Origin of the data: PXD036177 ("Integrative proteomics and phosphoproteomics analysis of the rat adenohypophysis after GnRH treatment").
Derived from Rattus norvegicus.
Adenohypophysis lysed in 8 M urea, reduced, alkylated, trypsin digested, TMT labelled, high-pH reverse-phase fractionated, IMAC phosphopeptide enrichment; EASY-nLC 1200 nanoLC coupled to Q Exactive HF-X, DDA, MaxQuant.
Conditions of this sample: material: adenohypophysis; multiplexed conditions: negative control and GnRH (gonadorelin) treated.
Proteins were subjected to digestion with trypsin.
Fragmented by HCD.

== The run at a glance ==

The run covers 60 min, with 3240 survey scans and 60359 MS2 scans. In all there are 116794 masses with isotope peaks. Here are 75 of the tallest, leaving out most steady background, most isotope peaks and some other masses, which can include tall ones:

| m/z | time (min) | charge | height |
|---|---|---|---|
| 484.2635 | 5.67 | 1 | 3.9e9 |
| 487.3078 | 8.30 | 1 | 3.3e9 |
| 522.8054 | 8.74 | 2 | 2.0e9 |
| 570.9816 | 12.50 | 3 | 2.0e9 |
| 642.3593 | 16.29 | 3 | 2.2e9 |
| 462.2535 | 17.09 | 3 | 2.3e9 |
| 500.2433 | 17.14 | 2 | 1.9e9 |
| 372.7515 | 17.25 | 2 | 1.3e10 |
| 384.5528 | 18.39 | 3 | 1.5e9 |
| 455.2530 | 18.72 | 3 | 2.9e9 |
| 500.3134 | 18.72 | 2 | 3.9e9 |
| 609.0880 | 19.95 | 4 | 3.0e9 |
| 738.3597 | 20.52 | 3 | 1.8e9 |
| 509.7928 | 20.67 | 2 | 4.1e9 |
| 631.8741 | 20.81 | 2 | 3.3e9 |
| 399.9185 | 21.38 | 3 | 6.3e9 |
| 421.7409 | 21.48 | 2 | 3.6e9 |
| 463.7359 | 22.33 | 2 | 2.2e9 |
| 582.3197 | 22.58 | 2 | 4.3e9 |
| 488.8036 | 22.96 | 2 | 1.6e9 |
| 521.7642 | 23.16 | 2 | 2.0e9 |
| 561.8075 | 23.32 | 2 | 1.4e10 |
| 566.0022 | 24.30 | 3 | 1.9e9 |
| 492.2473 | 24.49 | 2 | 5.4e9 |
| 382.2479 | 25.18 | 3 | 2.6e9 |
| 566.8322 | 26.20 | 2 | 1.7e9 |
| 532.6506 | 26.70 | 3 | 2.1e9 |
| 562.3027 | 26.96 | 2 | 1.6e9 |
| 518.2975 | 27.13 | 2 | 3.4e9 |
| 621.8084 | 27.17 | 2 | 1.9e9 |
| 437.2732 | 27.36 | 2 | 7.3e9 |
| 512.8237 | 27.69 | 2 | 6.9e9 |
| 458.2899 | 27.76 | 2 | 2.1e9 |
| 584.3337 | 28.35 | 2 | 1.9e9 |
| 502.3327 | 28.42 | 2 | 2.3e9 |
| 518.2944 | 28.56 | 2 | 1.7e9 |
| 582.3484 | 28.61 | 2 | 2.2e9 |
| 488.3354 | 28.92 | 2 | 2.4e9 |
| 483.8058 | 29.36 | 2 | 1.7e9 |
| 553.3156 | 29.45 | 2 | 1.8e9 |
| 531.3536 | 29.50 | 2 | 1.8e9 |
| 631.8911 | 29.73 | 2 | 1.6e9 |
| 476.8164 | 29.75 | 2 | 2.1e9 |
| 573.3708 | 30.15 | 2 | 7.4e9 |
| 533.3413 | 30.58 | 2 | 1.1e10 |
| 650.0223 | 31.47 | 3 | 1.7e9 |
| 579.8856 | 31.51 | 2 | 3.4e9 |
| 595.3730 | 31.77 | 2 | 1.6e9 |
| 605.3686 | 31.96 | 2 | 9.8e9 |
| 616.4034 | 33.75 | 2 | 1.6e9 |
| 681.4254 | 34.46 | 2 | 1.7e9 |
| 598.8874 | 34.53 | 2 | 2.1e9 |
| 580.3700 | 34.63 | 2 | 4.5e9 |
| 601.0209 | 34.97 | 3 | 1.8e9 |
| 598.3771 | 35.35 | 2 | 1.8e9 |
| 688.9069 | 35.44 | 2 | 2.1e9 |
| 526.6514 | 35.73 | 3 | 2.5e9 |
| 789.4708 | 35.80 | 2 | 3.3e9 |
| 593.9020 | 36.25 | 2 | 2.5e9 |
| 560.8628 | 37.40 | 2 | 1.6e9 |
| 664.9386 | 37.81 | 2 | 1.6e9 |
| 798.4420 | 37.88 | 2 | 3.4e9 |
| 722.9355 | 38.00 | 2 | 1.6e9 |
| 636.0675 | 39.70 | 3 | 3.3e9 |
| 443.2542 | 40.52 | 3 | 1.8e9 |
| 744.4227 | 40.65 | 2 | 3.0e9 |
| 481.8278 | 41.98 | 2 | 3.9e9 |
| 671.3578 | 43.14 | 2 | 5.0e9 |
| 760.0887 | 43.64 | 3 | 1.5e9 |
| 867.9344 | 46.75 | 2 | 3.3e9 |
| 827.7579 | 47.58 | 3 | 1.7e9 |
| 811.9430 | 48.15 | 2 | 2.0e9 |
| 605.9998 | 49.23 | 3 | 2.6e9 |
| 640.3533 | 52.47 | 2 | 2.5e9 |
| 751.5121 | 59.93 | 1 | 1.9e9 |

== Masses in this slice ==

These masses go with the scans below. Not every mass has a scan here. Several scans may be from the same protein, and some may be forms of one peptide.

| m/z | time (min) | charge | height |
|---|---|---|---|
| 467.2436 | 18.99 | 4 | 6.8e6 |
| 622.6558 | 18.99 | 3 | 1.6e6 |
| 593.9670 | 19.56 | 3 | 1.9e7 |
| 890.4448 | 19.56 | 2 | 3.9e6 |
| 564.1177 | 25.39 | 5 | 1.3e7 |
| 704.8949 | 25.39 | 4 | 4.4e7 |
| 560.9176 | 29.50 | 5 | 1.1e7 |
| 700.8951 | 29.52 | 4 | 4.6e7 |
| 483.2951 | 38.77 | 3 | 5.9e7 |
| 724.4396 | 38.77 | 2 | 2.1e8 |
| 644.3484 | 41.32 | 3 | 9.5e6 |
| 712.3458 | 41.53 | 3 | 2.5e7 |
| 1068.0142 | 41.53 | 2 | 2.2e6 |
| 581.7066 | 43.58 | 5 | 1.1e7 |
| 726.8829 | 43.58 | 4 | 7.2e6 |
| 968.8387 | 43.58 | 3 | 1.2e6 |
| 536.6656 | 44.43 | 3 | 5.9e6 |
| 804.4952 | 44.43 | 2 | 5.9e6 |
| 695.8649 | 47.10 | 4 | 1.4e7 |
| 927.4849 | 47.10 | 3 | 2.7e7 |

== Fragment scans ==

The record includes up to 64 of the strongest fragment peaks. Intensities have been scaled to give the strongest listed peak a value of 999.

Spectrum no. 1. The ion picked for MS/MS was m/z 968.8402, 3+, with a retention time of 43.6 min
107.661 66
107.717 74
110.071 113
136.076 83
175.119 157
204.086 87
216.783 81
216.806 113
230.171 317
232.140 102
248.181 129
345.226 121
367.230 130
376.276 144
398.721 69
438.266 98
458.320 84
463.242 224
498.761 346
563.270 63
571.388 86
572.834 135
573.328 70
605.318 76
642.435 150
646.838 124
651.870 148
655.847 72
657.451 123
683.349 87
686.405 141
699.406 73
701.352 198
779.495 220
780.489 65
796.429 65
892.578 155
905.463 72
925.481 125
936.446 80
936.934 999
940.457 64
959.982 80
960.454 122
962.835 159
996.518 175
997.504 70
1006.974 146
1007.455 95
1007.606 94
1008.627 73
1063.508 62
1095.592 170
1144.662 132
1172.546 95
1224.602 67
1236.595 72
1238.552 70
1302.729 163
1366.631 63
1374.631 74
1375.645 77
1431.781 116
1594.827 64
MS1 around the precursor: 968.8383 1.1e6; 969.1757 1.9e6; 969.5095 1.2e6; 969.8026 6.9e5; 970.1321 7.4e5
What each peak is: y1 at 175.119, y2 at 232.140, y3 at 345.226, y5 at 571.388, y6 at 642.435, y7 at 779.495, y8 at 892.578, y9 at 1007.606, y10 at 1144.662, y10(2+) at 572.834, y12 at 1302.729, y12(2+) at 651.870, y13 at 1431.781, y14 at 1594.827, y16(2+) at 905.463, b1 at 367.230, b2 at 438.266, b4 at 683.349, b5 at 796.429, b5(2+) at 398.721, b6 at 925.481, b6(2+) at 463.242, b7 at 996.518, b7(2+) at 498.761, b8 at 1095.592, b9(2+) at 605.318, b10(2+) at 655.847, b16(2+) at 1006.974, b17(2+) at 1063.508, b10-H2O(2+) at 646.838, b15-H2O(2+) at 940.457, p-H2O(3+) at 962.835, H immonium at 110.071, Y immonium at 136.076, whole tag at 230.171
Shortlist:
1. (+229.16)-HAMNLEAVNTYEGTHDIHALILGR (99%)

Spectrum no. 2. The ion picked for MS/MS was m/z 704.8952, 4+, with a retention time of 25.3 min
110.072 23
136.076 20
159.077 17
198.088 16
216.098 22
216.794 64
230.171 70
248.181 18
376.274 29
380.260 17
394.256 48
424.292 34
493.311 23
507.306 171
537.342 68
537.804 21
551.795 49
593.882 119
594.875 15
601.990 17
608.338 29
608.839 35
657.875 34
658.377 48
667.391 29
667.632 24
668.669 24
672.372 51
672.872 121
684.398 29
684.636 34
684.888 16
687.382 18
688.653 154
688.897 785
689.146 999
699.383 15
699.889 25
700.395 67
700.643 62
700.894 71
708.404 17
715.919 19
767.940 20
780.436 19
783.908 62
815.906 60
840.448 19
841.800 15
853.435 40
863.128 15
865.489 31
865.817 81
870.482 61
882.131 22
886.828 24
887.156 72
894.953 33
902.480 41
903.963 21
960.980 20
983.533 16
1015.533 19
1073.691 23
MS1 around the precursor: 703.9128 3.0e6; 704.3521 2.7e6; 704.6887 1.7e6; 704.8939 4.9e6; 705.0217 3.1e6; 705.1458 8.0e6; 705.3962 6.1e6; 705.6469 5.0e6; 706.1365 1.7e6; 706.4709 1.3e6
What each peak is: y1 at 376.274, y3(2+) at 424.292, y5 at 1073.691, y5(2+) at 537.342, y6(2+) at 593.882, y8(2+) at 715.919, y9(2+) at 780.436, y11(2+) at 902.480, y11(3+) at 601.990, y13(2+) at 1015.533, b3(2+) at 394.256, b5(2+) at 507.306, b10(2+) at 815.906, y11-CH4SO(2+) at 870.482, y13-CH4SO(2+) at 983.533, p-CH4SO(4+) at 688.897, p-H2O(4+) at 700.395, p-NH3(4+) at 700.643, whole tag at 230.171, p-CH4SO(4+) M+1 at 689.146, p-NH3(4+) M+1 at 700.894
Shortlist:
1. (+229.16)-EAK(+229.16)PEPM(+15.99)EEDLPENK(+229.16)K(+229.16) (99%)

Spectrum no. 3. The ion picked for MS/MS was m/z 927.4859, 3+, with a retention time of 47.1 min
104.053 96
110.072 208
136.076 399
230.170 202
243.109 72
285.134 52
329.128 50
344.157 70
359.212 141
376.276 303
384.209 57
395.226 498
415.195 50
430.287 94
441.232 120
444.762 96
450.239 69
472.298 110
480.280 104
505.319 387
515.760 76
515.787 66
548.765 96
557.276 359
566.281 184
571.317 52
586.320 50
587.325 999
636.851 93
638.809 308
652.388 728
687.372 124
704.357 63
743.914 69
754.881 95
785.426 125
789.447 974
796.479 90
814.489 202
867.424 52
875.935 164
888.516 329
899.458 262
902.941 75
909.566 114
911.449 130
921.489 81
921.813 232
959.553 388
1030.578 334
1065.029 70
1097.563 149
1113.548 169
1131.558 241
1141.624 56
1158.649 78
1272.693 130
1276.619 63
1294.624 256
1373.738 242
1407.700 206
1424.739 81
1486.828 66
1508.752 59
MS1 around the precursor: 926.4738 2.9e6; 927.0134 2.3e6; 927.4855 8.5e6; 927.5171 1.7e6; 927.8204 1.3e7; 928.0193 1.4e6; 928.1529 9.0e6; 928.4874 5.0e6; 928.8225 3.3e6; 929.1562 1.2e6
What each peak is: y1 at 376.276, y2 at 505.319, y3 at 652.388, y4 at 789.447, y4(2+) at 395.226, y5 at 888.516, y5(2+) at 444.762, y6 at 959.553, y6(2+) at 480.280, y8 at 1158.649, y9 at 1272.693, y9(2+) at 636.851, y10 at 1373.738, y10(2+) at 687.372, y11 at 1486.828, y11(2+) at 743.914, y17(2+) at 1097.563, b1 at 359.212, b2 at 472.298, b3 at 587.325, b5 at 785.426, b8 at 1131.558, b9 at 1294.624, b10 at 1407.700, b11 at 1508.752, b17(2+) at 1065.029, y8-NH3 at 1141.624, y8-NH3(2+) at 571.317, b8-H2O at 1113.548, b9-H2O at 1276.619, p-NH3(3+) at 921.813, NQ internal at 243.109, HF internal at 285.134, TNQ internal at 344.157, TNQA internal at 415.195, M immonium at 104.053, H immonium at 110.072, Y immonium at 136.076, whole tag at 230.170
Shortlist:
1. (+229.16)-ELDPTNMTYITNQAAVHFEK(+229.16) (99%)

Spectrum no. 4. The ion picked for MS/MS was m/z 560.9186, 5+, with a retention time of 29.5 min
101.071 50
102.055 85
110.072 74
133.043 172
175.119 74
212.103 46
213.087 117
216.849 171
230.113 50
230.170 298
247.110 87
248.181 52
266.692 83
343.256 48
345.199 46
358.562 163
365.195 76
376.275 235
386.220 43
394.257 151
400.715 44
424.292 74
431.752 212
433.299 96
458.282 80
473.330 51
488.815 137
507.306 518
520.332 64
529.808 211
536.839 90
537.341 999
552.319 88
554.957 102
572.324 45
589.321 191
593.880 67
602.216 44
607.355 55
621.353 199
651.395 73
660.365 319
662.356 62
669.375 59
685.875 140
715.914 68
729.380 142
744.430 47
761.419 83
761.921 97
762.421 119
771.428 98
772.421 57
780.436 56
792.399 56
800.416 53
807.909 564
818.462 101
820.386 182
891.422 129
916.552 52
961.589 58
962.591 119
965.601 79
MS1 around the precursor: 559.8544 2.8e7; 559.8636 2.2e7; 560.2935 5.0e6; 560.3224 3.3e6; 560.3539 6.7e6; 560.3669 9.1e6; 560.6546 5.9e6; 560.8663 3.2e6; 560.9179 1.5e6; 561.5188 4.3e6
Against scan 2, this peptide measures about 16.00 Da lighter. Recurring here: scan 2's b3(2+), b5(2+), y1, y3(2+), y5(2+), y6(2+), y8(2+) and y9(2+). Shifted by that mass, divided by the ion's charge: scan 2's b10(2+) to 807.909.
What each peak is: y1 at 376.275, y3(2+) at 424.292, y4(2+) at 488.815, y5(2+) at 537.341, y5(3+) at 358.562, y6(2+) at 593.880, y7(2+) at 651.395, y8(2+) at 715.914, y9(2+) at 780.436, b3(2+) at 394.257, b5(2+) at 507.306, b7(2+) at 621.353, b8(2+) at 685.875, b10(2+) at 807.909, y9-H2O(2+) at 771.428, PMEED internal at 602.216, E immonium at 102.055, whole tag at 230.170
Shortlist:
1. (+229.16)-EAK(+229.16)PEPMEEDLPENK(+229.16)K(+229.16) (99%)

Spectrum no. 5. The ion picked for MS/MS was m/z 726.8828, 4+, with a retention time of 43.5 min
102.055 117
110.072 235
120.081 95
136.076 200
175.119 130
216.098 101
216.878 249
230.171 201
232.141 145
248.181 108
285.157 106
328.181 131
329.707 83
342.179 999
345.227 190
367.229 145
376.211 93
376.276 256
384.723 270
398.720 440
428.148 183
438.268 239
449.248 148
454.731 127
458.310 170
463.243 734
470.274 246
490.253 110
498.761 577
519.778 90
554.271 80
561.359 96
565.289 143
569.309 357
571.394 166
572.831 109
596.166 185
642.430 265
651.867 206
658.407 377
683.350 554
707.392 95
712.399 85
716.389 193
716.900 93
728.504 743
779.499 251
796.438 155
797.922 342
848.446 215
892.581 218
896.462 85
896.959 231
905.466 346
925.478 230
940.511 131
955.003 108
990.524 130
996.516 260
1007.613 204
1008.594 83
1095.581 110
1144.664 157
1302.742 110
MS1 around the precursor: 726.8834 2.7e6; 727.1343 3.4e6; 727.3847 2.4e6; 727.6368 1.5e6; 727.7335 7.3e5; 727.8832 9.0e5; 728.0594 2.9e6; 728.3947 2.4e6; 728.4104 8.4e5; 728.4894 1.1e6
Same neutral mass as scan 1, at another charge and at about the same time. Recurring here: scan 1's y7, y8, y9, y10, y10(2+), y12, y12(2+) and y16(2+).
What each peak is: y1 at 175.119, y2 at 232.141, y3 at 345.227, y4 at 458.310, y5 at 571.394, y6 at 642.430, y7 at 779.499, y8 at 892.581, y9 at 1007.613, y10 at 1144.664, y10(2+) at 572.831, y12 at 1302.742, y12(2+) at 651.867, y13(2+) at 716.389, y14(2+) at 797.922, y15(2+) at 848.446, y16(2+) at 905.466, y17(2+) at 955.003, y18(2+) at 990.524, b1 at 367.229, b2 at 438.268, b3 at 569.309, b3(2+) at 285.157, b4 at 683.350, b4(2+) at 342.179, b5 at 796.438, b5(2+) at 398.720, b6 at 925.478, b6(2+) at 463.243, b7 at 996.516, b7(2+) at 498.761, b8 at 1095.581, y13-H2O(2+) at 707.392, y16-H2O(2+) at 896.462, y16-NH3(2+) at 896.959, b6-NH3(2+) at 454.731, b7-NH3(2+) at 490.253, NT internal at 216.098, E immonium at 102.055, H immonium at 110.072, Y immonium at 136.076, whole tag at 230.171
Shortlist:
1. (+229.16)-HAMNLEAVNTYEGTHDIHALILGR (99%)

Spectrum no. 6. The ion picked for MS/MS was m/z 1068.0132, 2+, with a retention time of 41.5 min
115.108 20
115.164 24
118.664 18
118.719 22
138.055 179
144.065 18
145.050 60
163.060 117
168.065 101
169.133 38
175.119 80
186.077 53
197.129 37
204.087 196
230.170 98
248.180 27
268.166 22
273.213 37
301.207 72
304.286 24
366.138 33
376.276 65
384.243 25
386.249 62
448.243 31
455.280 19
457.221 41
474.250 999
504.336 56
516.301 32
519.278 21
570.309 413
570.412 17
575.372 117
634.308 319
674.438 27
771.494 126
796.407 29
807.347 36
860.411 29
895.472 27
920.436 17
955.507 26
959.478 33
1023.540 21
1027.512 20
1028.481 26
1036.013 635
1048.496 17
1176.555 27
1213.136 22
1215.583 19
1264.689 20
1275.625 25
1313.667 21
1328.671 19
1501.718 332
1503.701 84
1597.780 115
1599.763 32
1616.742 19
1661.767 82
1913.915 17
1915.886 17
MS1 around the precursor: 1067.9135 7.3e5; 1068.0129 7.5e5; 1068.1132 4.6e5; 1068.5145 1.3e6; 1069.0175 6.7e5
What each peak is: y1 at 175.119, y4 at 474.250, y7 at 807.347, y8 at 920.436, y9 at 1048.496, y10 at 1176.555, y11 at 1275.625, y13 at 1501.718, y14 at 1616.742, b1 at 301.207, b2 at 448.243, b3 at 519.278, b4 at 634.308, b6 at 860.411, b7 at 959.478, b9 at 1215.583, b10 at 1328.671, b13 at 1661.767, y4-NH3 at 457.221, b2-CH4SO at 384.243, b3-CH4SO at 455.280, b4-CH4SO at 570.309, b6-CH4SO at 796.407, b7-CH4SO at 895.472, b13-CH4SO at 1597.780, a1 at 273.213, p-CH4SO(2+) at 1036.013, whole tag at 230.170
Shortlist:
1. (+229.16)-AM(+15.99)ADPEVQQIMSDPAMR (99%)

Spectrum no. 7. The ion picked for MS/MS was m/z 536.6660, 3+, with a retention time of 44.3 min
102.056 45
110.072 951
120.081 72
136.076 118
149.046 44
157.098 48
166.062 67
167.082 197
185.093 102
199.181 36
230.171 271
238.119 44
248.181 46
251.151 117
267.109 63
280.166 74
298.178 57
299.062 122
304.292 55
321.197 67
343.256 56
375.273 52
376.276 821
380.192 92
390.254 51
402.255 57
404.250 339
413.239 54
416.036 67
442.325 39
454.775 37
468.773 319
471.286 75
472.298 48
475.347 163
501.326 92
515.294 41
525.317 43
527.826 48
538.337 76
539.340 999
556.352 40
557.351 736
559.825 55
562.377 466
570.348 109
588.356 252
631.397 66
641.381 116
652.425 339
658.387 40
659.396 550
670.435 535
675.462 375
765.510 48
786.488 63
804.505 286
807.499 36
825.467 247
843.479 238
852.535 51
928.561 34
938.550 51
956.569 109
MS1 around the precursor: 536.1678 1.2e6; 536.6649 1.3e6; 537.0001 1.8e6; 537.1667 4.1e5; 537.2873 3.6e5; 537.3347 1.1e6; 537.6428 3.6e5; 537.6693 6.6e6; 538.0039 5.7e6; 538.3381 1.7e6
What each peak is: y1 at 376.276, y2 at 539.340, y3 at 652.425, y4 at 765.510, y5 at 852.535, b2 at 402.255, b3 at 501.326, b4 at 588.356, b5 at 659.396, b7 at 843.479, b8 at 956.569, b4-H2O at 570.348, b5-H2O at 641.381, b7-H2O at 825.467, b8-H2O at 938.550, a5 at 631.397, PSL-H2O internal at 280.166, PSL internal at 298.178, Y immonium at 136.076, whole tag at 230.171
Shortlist:
1. (+229.16)-ATVSAPSLLYK(+229.16) (99%)

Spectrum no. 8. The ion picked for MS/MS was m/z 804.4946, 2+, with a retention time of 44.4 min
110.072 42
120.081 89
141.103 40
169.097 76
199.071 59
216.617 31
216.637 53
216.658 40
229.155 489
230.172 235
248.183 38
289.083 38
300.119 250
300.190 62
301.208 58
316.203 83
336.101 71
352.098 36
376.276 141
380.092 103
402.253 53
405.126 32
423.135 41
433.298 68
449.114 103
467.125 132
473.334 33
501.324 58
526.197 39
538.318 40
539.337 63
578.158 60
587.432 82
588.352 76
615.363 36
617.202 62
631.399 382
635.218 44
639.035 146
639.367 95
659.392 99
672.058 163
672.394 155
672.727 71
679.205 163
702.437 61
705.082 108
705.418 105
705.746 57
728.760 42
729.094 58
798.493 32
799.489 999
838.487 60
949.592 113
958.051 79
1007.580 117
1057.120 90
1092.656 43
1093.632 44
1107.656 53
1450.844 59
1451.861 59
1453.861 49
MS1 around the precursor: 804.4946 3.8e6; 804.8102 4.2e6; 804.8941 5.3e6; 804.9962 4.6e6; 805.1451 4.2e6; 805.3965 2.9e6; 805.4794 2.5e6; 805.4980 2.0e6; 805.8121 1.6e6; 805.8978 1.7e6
The same neutral mass as scan 7, in a different charge state and at about the same time. Recurring here: that scan's b2, b3, b4, b5, y1 and y2.
What each peak is: y1 at 376.276, y2 at 539.337, y6 at 949.592, y8 at 1107.656, b1 at 301.208, b2 at 402.253, b3 at 501.324, b4 at 588.352, b5 at 659.392, a3 at 473.334, a5 at 631.399, whole tag at 230.172
Shortlist:
1. (+229.16)-ATVSAPSLLYK(+229.16) (90%)

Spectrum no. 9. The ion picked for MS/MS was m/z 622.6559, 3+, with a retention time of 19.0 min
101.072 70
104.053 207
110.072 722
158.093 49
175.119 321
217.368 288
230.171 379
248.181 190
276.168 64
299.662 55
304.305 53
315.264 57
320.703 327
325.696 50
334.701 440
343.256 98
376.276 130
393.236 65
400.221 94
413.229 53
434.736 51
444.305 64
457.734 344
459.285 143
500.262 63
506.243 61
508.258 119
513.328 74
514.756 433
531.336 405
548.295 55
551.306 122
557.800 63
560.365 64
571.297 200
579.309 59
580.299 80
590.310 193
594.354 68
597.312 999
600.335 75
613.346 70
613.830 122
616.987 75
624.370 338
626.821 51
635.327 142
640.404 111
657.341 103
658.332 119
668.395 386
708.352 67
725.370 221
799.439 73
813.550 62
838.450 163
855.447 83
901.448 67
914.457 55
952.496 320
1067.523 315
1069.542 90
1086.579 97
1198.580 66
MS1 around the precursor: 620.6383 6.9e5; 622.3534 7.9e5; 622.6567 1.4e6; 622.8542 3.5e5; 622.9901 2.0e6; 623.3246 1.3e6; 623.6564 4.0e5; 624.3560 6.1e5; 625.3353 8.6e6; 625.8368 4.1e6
What each peak is: y1 at 175.119, y2 at 276.168, y3 at 413.229, y4 at 500.262, y5 at 597.312, y6 at 725.370, y7 at 838.450, y8 at 952.496, y9 at 1067.523, y10 at 1198.580, b1 at 343.256, b2 at 444.305, b3 at 531.336, b4 at 668.395, b4(2+) at 334.701, b5 at 799.439, b5(2+) at 400.221, b6 at 914.457, b6(2+) at 457.734, b7(2+) at 514.756, b8(2+) at 571.297, b9(2+) at 635.327, y1-NH3 at 158.093, y5-H2O at 579.309, y6-NH3 at 708.352, b3-H2O at 513.328, b4-H2O(2+) at 325.696, b7-NH3(2+) at 506.243, b9-NH3(2+) at 626.821, a1 at 315.264, a4 at 640.404, p-NH3(3+) at 616.987, Q immonium at 101.072, M immonium at 104.053, H immonium at 110.072, whole tag at 230.171
Shortlist:
1. (+229.16)-LTSHMN(+0.98)NLQPSHTR (99%)

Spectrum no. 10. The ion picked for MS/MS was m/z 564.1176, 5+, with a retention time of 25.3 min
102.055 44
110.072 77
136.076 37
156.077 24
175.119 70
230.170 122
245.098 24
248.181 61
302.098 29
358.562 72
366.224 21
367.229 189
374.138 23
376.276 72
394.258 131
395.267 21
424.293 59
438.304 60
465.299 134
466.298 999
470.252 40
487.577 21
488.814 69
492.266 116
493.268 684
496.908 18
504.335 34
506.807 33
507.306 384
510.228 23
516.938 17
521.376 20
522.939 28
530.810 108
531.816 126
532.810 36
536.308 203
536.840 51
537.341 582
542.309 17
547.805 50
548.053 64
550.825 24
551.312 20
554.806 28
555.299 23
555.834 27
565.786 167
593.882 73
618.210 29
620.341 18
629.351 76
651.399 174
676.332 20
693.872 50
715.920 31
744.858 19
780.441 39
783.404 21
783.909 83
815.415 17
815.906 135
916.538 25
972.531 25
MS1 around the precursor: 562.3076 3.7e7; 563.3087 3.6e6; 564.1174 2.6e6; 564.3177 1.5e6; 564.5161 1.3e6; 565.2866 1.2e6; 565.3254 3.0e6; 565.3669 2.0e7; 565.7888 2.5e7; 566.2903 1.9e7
Same neutral mass as scan 2, at another charge and at about the same time. The peaks in common include that scan's b5(2+), b10(2+), y1, y3(2+), y5(2+), y6(2+), y8(2+) and y9(2+).
What each peak is: y1 at 376.276, y3(2+) at 424.293, y4(2+) at 488.814, y5(2+) at 537.341, y5(3+) at 358.562, y6(2+) at 593.882, y7(2+) at 651.399, y8(2+) at 715.920, y9(2+) at 780.441, b3(2+) at 394.258, b5(2+) at 507.306, b6(2+) at 555.834, b7(2+) at 629.351, b8(2+) at 693.872, b10(2+) at 815.906, b7-H2O(2+) at 620.341, EPM(+15.99) internal at 374.138, PM(+15.99)EED internal at 618.210, E immonium at 102.055, whole tag at 230.170
Shortlist:
1. (+229.16)-EAK(+229.16)PEPM(+15.99)EEDLPENK(+229.16)K(+229.16) (99%)

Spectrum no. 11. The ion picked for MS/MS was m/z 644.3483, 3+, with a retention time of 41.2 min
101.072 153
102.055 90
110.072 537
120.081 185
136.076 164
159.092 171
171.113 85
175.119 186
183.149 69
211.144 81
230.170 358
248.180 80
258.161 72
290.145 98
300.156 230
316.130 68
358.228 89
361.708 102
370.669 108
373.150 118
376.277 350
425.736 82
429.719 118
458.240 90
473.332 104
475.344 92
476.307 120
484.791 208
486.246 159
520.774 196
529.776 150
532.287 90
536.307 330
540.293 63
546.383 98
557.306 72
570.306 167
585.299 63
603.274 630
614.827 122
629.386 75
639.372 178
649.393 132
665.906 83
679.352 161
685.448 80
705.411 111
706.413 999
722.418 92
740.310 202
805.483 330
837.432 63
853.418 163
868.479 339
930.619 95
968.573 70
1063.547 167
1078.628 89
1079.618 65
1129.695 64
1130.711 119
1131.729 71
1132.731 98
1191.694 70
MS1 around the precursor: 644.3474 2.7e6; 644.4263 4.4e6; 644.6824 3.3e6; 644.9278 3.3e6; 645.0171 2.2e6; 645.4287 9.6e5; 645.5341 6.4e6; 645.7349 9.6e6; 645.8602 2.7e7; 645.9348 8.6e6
What each peak is: y1 at 175.119, y2 at 290.145, y5 at 603.274, y6(2+) at 370.669, y7 at 853.418, y9 at 1063.547, y9(2+) at 532.287, b2 at 476.307, b3 at 639.372, b5 at 868.479, b7 at 1078.628, b8 at 1191.694, b4-H2O at 722.418, Q immonium at 101.072, E immonium at 102.055, H immonium at 110.072, F immonium at 120.081, Y immonium at 136.076, whole tag at 230.170
Shortlist:
1. (+229.16)-VFYTQPLLHPSEDR (99%)

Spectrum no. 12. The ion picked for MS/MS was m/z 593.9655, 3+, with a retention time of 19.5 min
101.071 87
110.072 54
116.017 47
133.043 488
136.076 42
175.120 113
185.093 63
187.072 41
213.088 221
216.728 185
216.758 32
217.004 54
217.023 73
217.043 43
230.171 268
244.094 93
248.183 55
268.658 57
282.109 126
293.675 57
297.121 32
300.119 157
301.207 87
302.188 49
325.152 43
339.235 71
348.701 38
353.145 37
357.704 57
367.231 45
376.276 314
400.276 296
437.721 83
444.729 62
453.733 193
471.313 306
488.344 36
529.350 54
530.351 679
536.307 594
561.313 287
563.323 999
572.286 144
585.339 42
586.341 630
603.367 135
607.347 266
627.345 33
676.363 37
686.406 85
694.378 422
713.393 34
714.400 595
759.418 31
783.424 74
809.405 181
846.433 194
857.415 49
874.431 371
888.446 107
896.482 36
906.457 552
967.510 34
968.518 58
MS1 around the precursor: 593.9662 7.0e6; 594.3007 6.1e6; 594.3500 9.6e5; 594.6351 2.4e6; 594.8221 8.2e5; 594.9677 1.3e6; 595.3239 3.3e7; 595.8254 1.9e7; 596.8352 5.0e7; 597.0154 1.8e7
What each peak is: y1 at 376.276, y2 at 536.307, y2(2+) at 268.658, y3 at 607.347, y4 at 694.378, y5 at 809.405, y6 at 906.457, y6(2+) at 453.733, b1 at 301.207, b2 at 400.276, b3 at 471.313, b4 at 586.341, b5 at 714.400, b6 at 874.431, y4-H2O at 676.363, y6-H2O at 888.446, y6-H2O(2+) at 444.729, a5 at 686.406, a6 at 846.433, PD-CO internal at 185.093, AD internal at 187.072, PD internal at 213.088, DQ internal at 244.094, PDS-H2O internal at 282.109, PDS internal at 300.119, Q immonium at 101.071, C(cam) immonium at 133.043, whole tag at 230.171
Shortlist:
1. (+229.16)-AVADQC(+57.02)PDSAC(+57.02)K(+229.16) (99%)

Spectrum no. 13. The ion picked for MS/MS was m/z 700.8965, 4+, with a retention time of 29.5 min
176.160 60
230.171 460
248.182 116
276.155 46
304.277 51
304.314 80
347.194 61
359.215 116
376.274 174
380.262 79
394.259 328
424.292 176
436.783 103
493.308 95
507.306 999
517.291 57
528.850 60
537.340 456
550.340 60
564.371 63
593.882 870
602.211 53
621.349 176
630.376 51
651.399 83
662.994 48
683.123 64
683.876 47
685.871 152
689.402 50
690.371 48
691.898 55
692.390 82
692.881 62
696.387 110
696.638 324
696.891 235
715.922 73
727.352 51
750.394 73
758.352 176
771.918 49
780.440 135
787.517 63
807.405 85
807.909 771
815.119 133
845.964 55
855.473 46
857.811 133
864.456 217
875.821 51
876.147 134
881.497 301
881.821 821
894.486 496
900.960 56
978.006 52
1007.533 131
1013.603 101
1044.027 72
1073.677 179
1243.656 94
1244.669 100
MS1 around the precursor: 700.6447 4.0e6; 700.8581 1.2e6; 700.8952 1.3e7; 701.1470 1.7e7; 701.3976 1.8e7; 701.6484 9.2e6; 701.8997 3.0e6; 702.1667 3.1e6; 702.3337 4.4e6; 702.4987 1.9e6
The same neutral mass as scan 4, in a different charge state and at about the same time. The peaks in common include scan 4's b10(2+), y1, y3(2+), y5(2+), y6(2+), y7(2+), y8(2+) and y9(2+).
What each peak is: y1 at 376.274, y3(2+) at 424.292, y5 at 1073.677, y5(2+) at 537.340, y6(2+) at 593.882, y7(2+) at 651.399, y8(2+) at 715.922, y9(2+) at 780.440, y10(2+) at 845.964, y11(2+) at 894.486, y13(2+) at 1007.533, b1 at 359.215, b3 at 787.517, b3(2+) at 394.259, b5 at 1013.603, b5(2+) at 507.306, b7(2+) at 621.349, b8(2+) at 685.871, b9(2+) at 750.394, b10(2+) at 807.909, b11(2+) at 864.456, y9-NH3(2+) at 771.918, p-H2O(4+) at 696.387, p-NH3(4+) at 696.638, PMEED internal at 602.211, whole tag at 230.171, p-NH3(4+) M+1 at 696.891
Shortlist:
1. (+229.16)-EAK(+229.16)PEPMEEDLPENK(+229.16)K(+229.16) (99%)

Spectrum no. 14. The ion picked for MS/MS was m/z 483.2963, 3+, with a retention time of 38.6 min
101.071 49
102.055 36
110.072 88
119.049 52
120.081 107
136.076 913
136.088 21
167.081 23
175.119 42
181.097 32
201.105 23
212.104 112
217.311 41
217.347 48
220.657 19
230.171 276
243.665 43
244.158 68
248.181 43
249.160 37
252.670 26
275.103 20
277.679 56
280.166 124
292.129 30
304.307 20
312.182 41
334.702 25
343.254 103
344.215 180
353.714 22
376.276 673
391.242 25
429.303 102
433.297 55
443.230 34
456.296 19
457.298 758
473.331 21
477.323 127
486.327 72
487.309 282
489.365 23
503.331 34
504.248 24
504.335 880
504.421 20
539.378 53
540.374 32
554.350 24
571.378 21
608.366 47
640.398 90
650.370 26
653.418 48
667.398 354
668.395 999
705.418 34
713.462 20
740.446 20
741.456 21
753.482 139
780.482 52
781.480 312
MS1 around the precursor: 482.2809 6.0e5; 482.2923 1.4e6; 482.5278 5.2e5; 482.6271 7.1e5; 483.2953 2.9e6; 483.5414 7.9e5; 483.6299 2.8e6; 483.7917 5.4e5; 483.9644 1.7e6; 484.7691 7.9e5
What each peak is: y1 at 376.276, y2 at 504.335, y2(2+) at 252.670, y3 at 667.398, y4 at 780.482, b1 at 344.215, b2 at 457.298, b3 at 554.350, b4 at 668.395, b5 at 781.480, y2-H2O at 486.327, y2-NH3 at 487.309, y2-NH3(2+) at 244.158, a2 at 429.303, a4 at 640.398, a5 at 753.482, PN internal at 212.104, YQ internal at 292.129, Q immonium at 101.071, Y immonium at 136.076, whole tag at 230.171
Shortlist:
1. (+229.16)-NLPNLYQK(+229.16) (99%)

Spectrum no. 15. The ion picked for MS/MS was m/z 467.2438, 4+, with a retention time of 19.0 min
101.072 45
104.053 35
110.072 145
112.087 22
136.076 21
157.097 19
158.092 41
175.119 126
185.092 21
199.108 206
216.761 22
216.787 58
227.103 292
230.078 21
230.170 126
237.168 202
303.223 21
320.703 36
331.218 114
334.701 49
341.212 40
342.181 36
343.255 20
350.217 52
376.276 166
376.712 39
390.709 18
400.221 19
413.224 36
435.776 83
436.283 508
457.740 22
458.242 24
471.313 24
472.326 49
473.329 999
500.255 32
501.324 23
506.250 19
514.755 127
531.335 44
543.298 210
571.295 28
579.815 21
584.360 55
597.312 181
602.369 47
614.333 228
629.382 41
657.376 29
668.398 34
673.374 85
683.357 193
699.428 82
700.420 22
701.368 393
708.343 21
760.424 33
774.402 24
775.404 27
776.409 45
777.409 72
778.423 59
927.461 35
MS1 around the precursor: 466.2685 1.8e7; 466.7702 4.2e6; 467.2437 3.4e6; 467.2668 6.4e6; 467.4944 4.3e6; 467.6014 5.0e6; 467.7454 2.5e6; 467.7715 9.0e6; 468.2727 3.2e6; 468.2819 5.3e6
The same neutral mass as scan 9, in a different charge state and at about the same time. The peaks in common include that scan's b4(2+), b5(2+), b7(2+), b8(2+), y1, y3, y4 and y5.
What each peak is: y1 at 175.119, y3 at 413.224, y4 at 500.255, y5 at 597.312, b1 at 343.255, b3 at 531.335, b4 at 668.398, b4(2+) at 334.701, b5(2+) at 400.221, b7(2+) at 514.755, b8(2+) at 571.295, y1-NH3 at 158.092, y6-NH3 at 708.343, Q immonium at 101.072, M immonium at 104.053, H immonium at 110.072, R-NH3 immonium at 112.087, whole tag at 230.170
Shortlist:
1. (+229.16)-LTSHMN(+0.98)NLQPSHTR (55%)
2. (+229.16)-LTSHMNN(+0.98)LQPSHTR (40%)
These differ only in where the modification sits.

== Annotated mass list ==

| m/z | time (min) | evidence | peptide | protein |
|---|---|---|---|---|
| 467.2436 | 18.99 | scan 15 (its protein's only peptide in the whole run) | (+229.16)-LTSHMN(+0.98)NLQPSHTR (site uncertain) | Mt-nd4 (rests on one peptide) |
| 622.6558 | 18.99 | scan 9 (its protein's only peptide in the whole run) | (+229.16)-LTSHMN(+0.98)NLQPSHTR | Mt-nd4 (rests on one peptide) |
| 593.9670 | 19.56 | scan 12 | (+229.16)-AVADQC(+57.02)PDSAC(+57.02)K(+229.16) | a variant or close relative of Ctnna1 |
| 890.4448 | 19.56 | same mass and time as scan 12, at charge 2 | (+229.16)-AVADQC(+57.02)PDSAC(+57.02)K(+229.16) | a variant or close relative of Ctnna1 |
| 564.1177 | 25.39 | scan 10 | (+229.16)-EAK(+229.16)PEPM(+15.99)EEDLPENK(+229.16)K(+229.16) | Stip1 |
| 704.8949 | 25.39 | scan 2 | (+229.16)-EAK(+229.16)PEPM(+15.99)EEDLPENK(+229.16)K(+229.16) | Stip1 |
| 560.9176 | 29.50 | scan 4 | (+229.16)-EAK(+229.16)PEPMEEDLPENK(+229.16)K(+229.16) | Stip1 |
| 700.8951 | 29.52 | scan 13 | (+229.16)-EAK(+229.16)PEPMEEDLPENK(+229.16)K(+229.16) | Stip1 |
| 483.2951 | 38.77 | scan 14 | (+229.16)-NLPNLYQK(+229.16) | Stip1 |
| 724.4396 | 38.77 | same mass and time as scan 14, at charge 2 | (+229.16)-NLPNLYQK(+229.16) | Stip1 |
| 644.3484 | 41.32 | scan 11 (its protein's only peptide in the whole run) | (+229.16)-VFYTQPLLHPSEDR | Fbxw17 (rests on one peptide) |
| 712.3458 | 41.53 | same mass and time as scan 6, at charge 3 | (+229.16)-AM(+15.99)ADPEVQQIMSDPAMR | Stip1 |
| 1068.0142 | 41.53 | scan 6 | (+229.16)-AM(+15.99)ADPEVQQIMSDPAMR | Stip1 |
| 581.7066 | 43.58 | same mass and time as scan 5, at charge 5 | (+229.16)-HAMNLEAVNTYEGTHDIHALILGR | Gcdh |
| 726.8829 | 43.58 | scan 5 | (+229.16)-HAMNLEAVNTYEGTHDIHALILGR | Gcdh |
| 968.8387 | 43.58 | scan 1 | (+229.16)-HAMNLEAVNTYEGTHDIHALILGR | Gcdh |
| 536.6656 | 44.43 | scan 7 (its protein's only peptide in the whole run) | (+229.16)-ATVSAPSLLYK(+229.16) | Ascc1 (rests on one peptide) |
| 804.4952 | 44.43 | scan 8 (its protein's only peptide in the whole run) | (+229.16)-ATVSAPSLLYK(+229.16) | Ascc1 (rests on one peptide) |
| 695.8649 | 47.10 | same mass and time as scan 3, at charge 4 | (+229.16)-ELDPTNMTYITNQAAVHFEK(+229.16) | Stip1 |
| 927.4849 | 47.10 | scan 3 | (+229.16)-ELDPTNMTYITNQAAVHFEK(+229.16) | Stip1 |

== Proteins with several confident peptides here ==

- Scans 2, 3, 4, 6, 10, 13 and 14: 4 peptides of Stress-induced-phosphoprotein 1 (Stip1, O35814). These scans cover residues 129-136, 208-223, 253-272 and 489-505 of its 543 residues.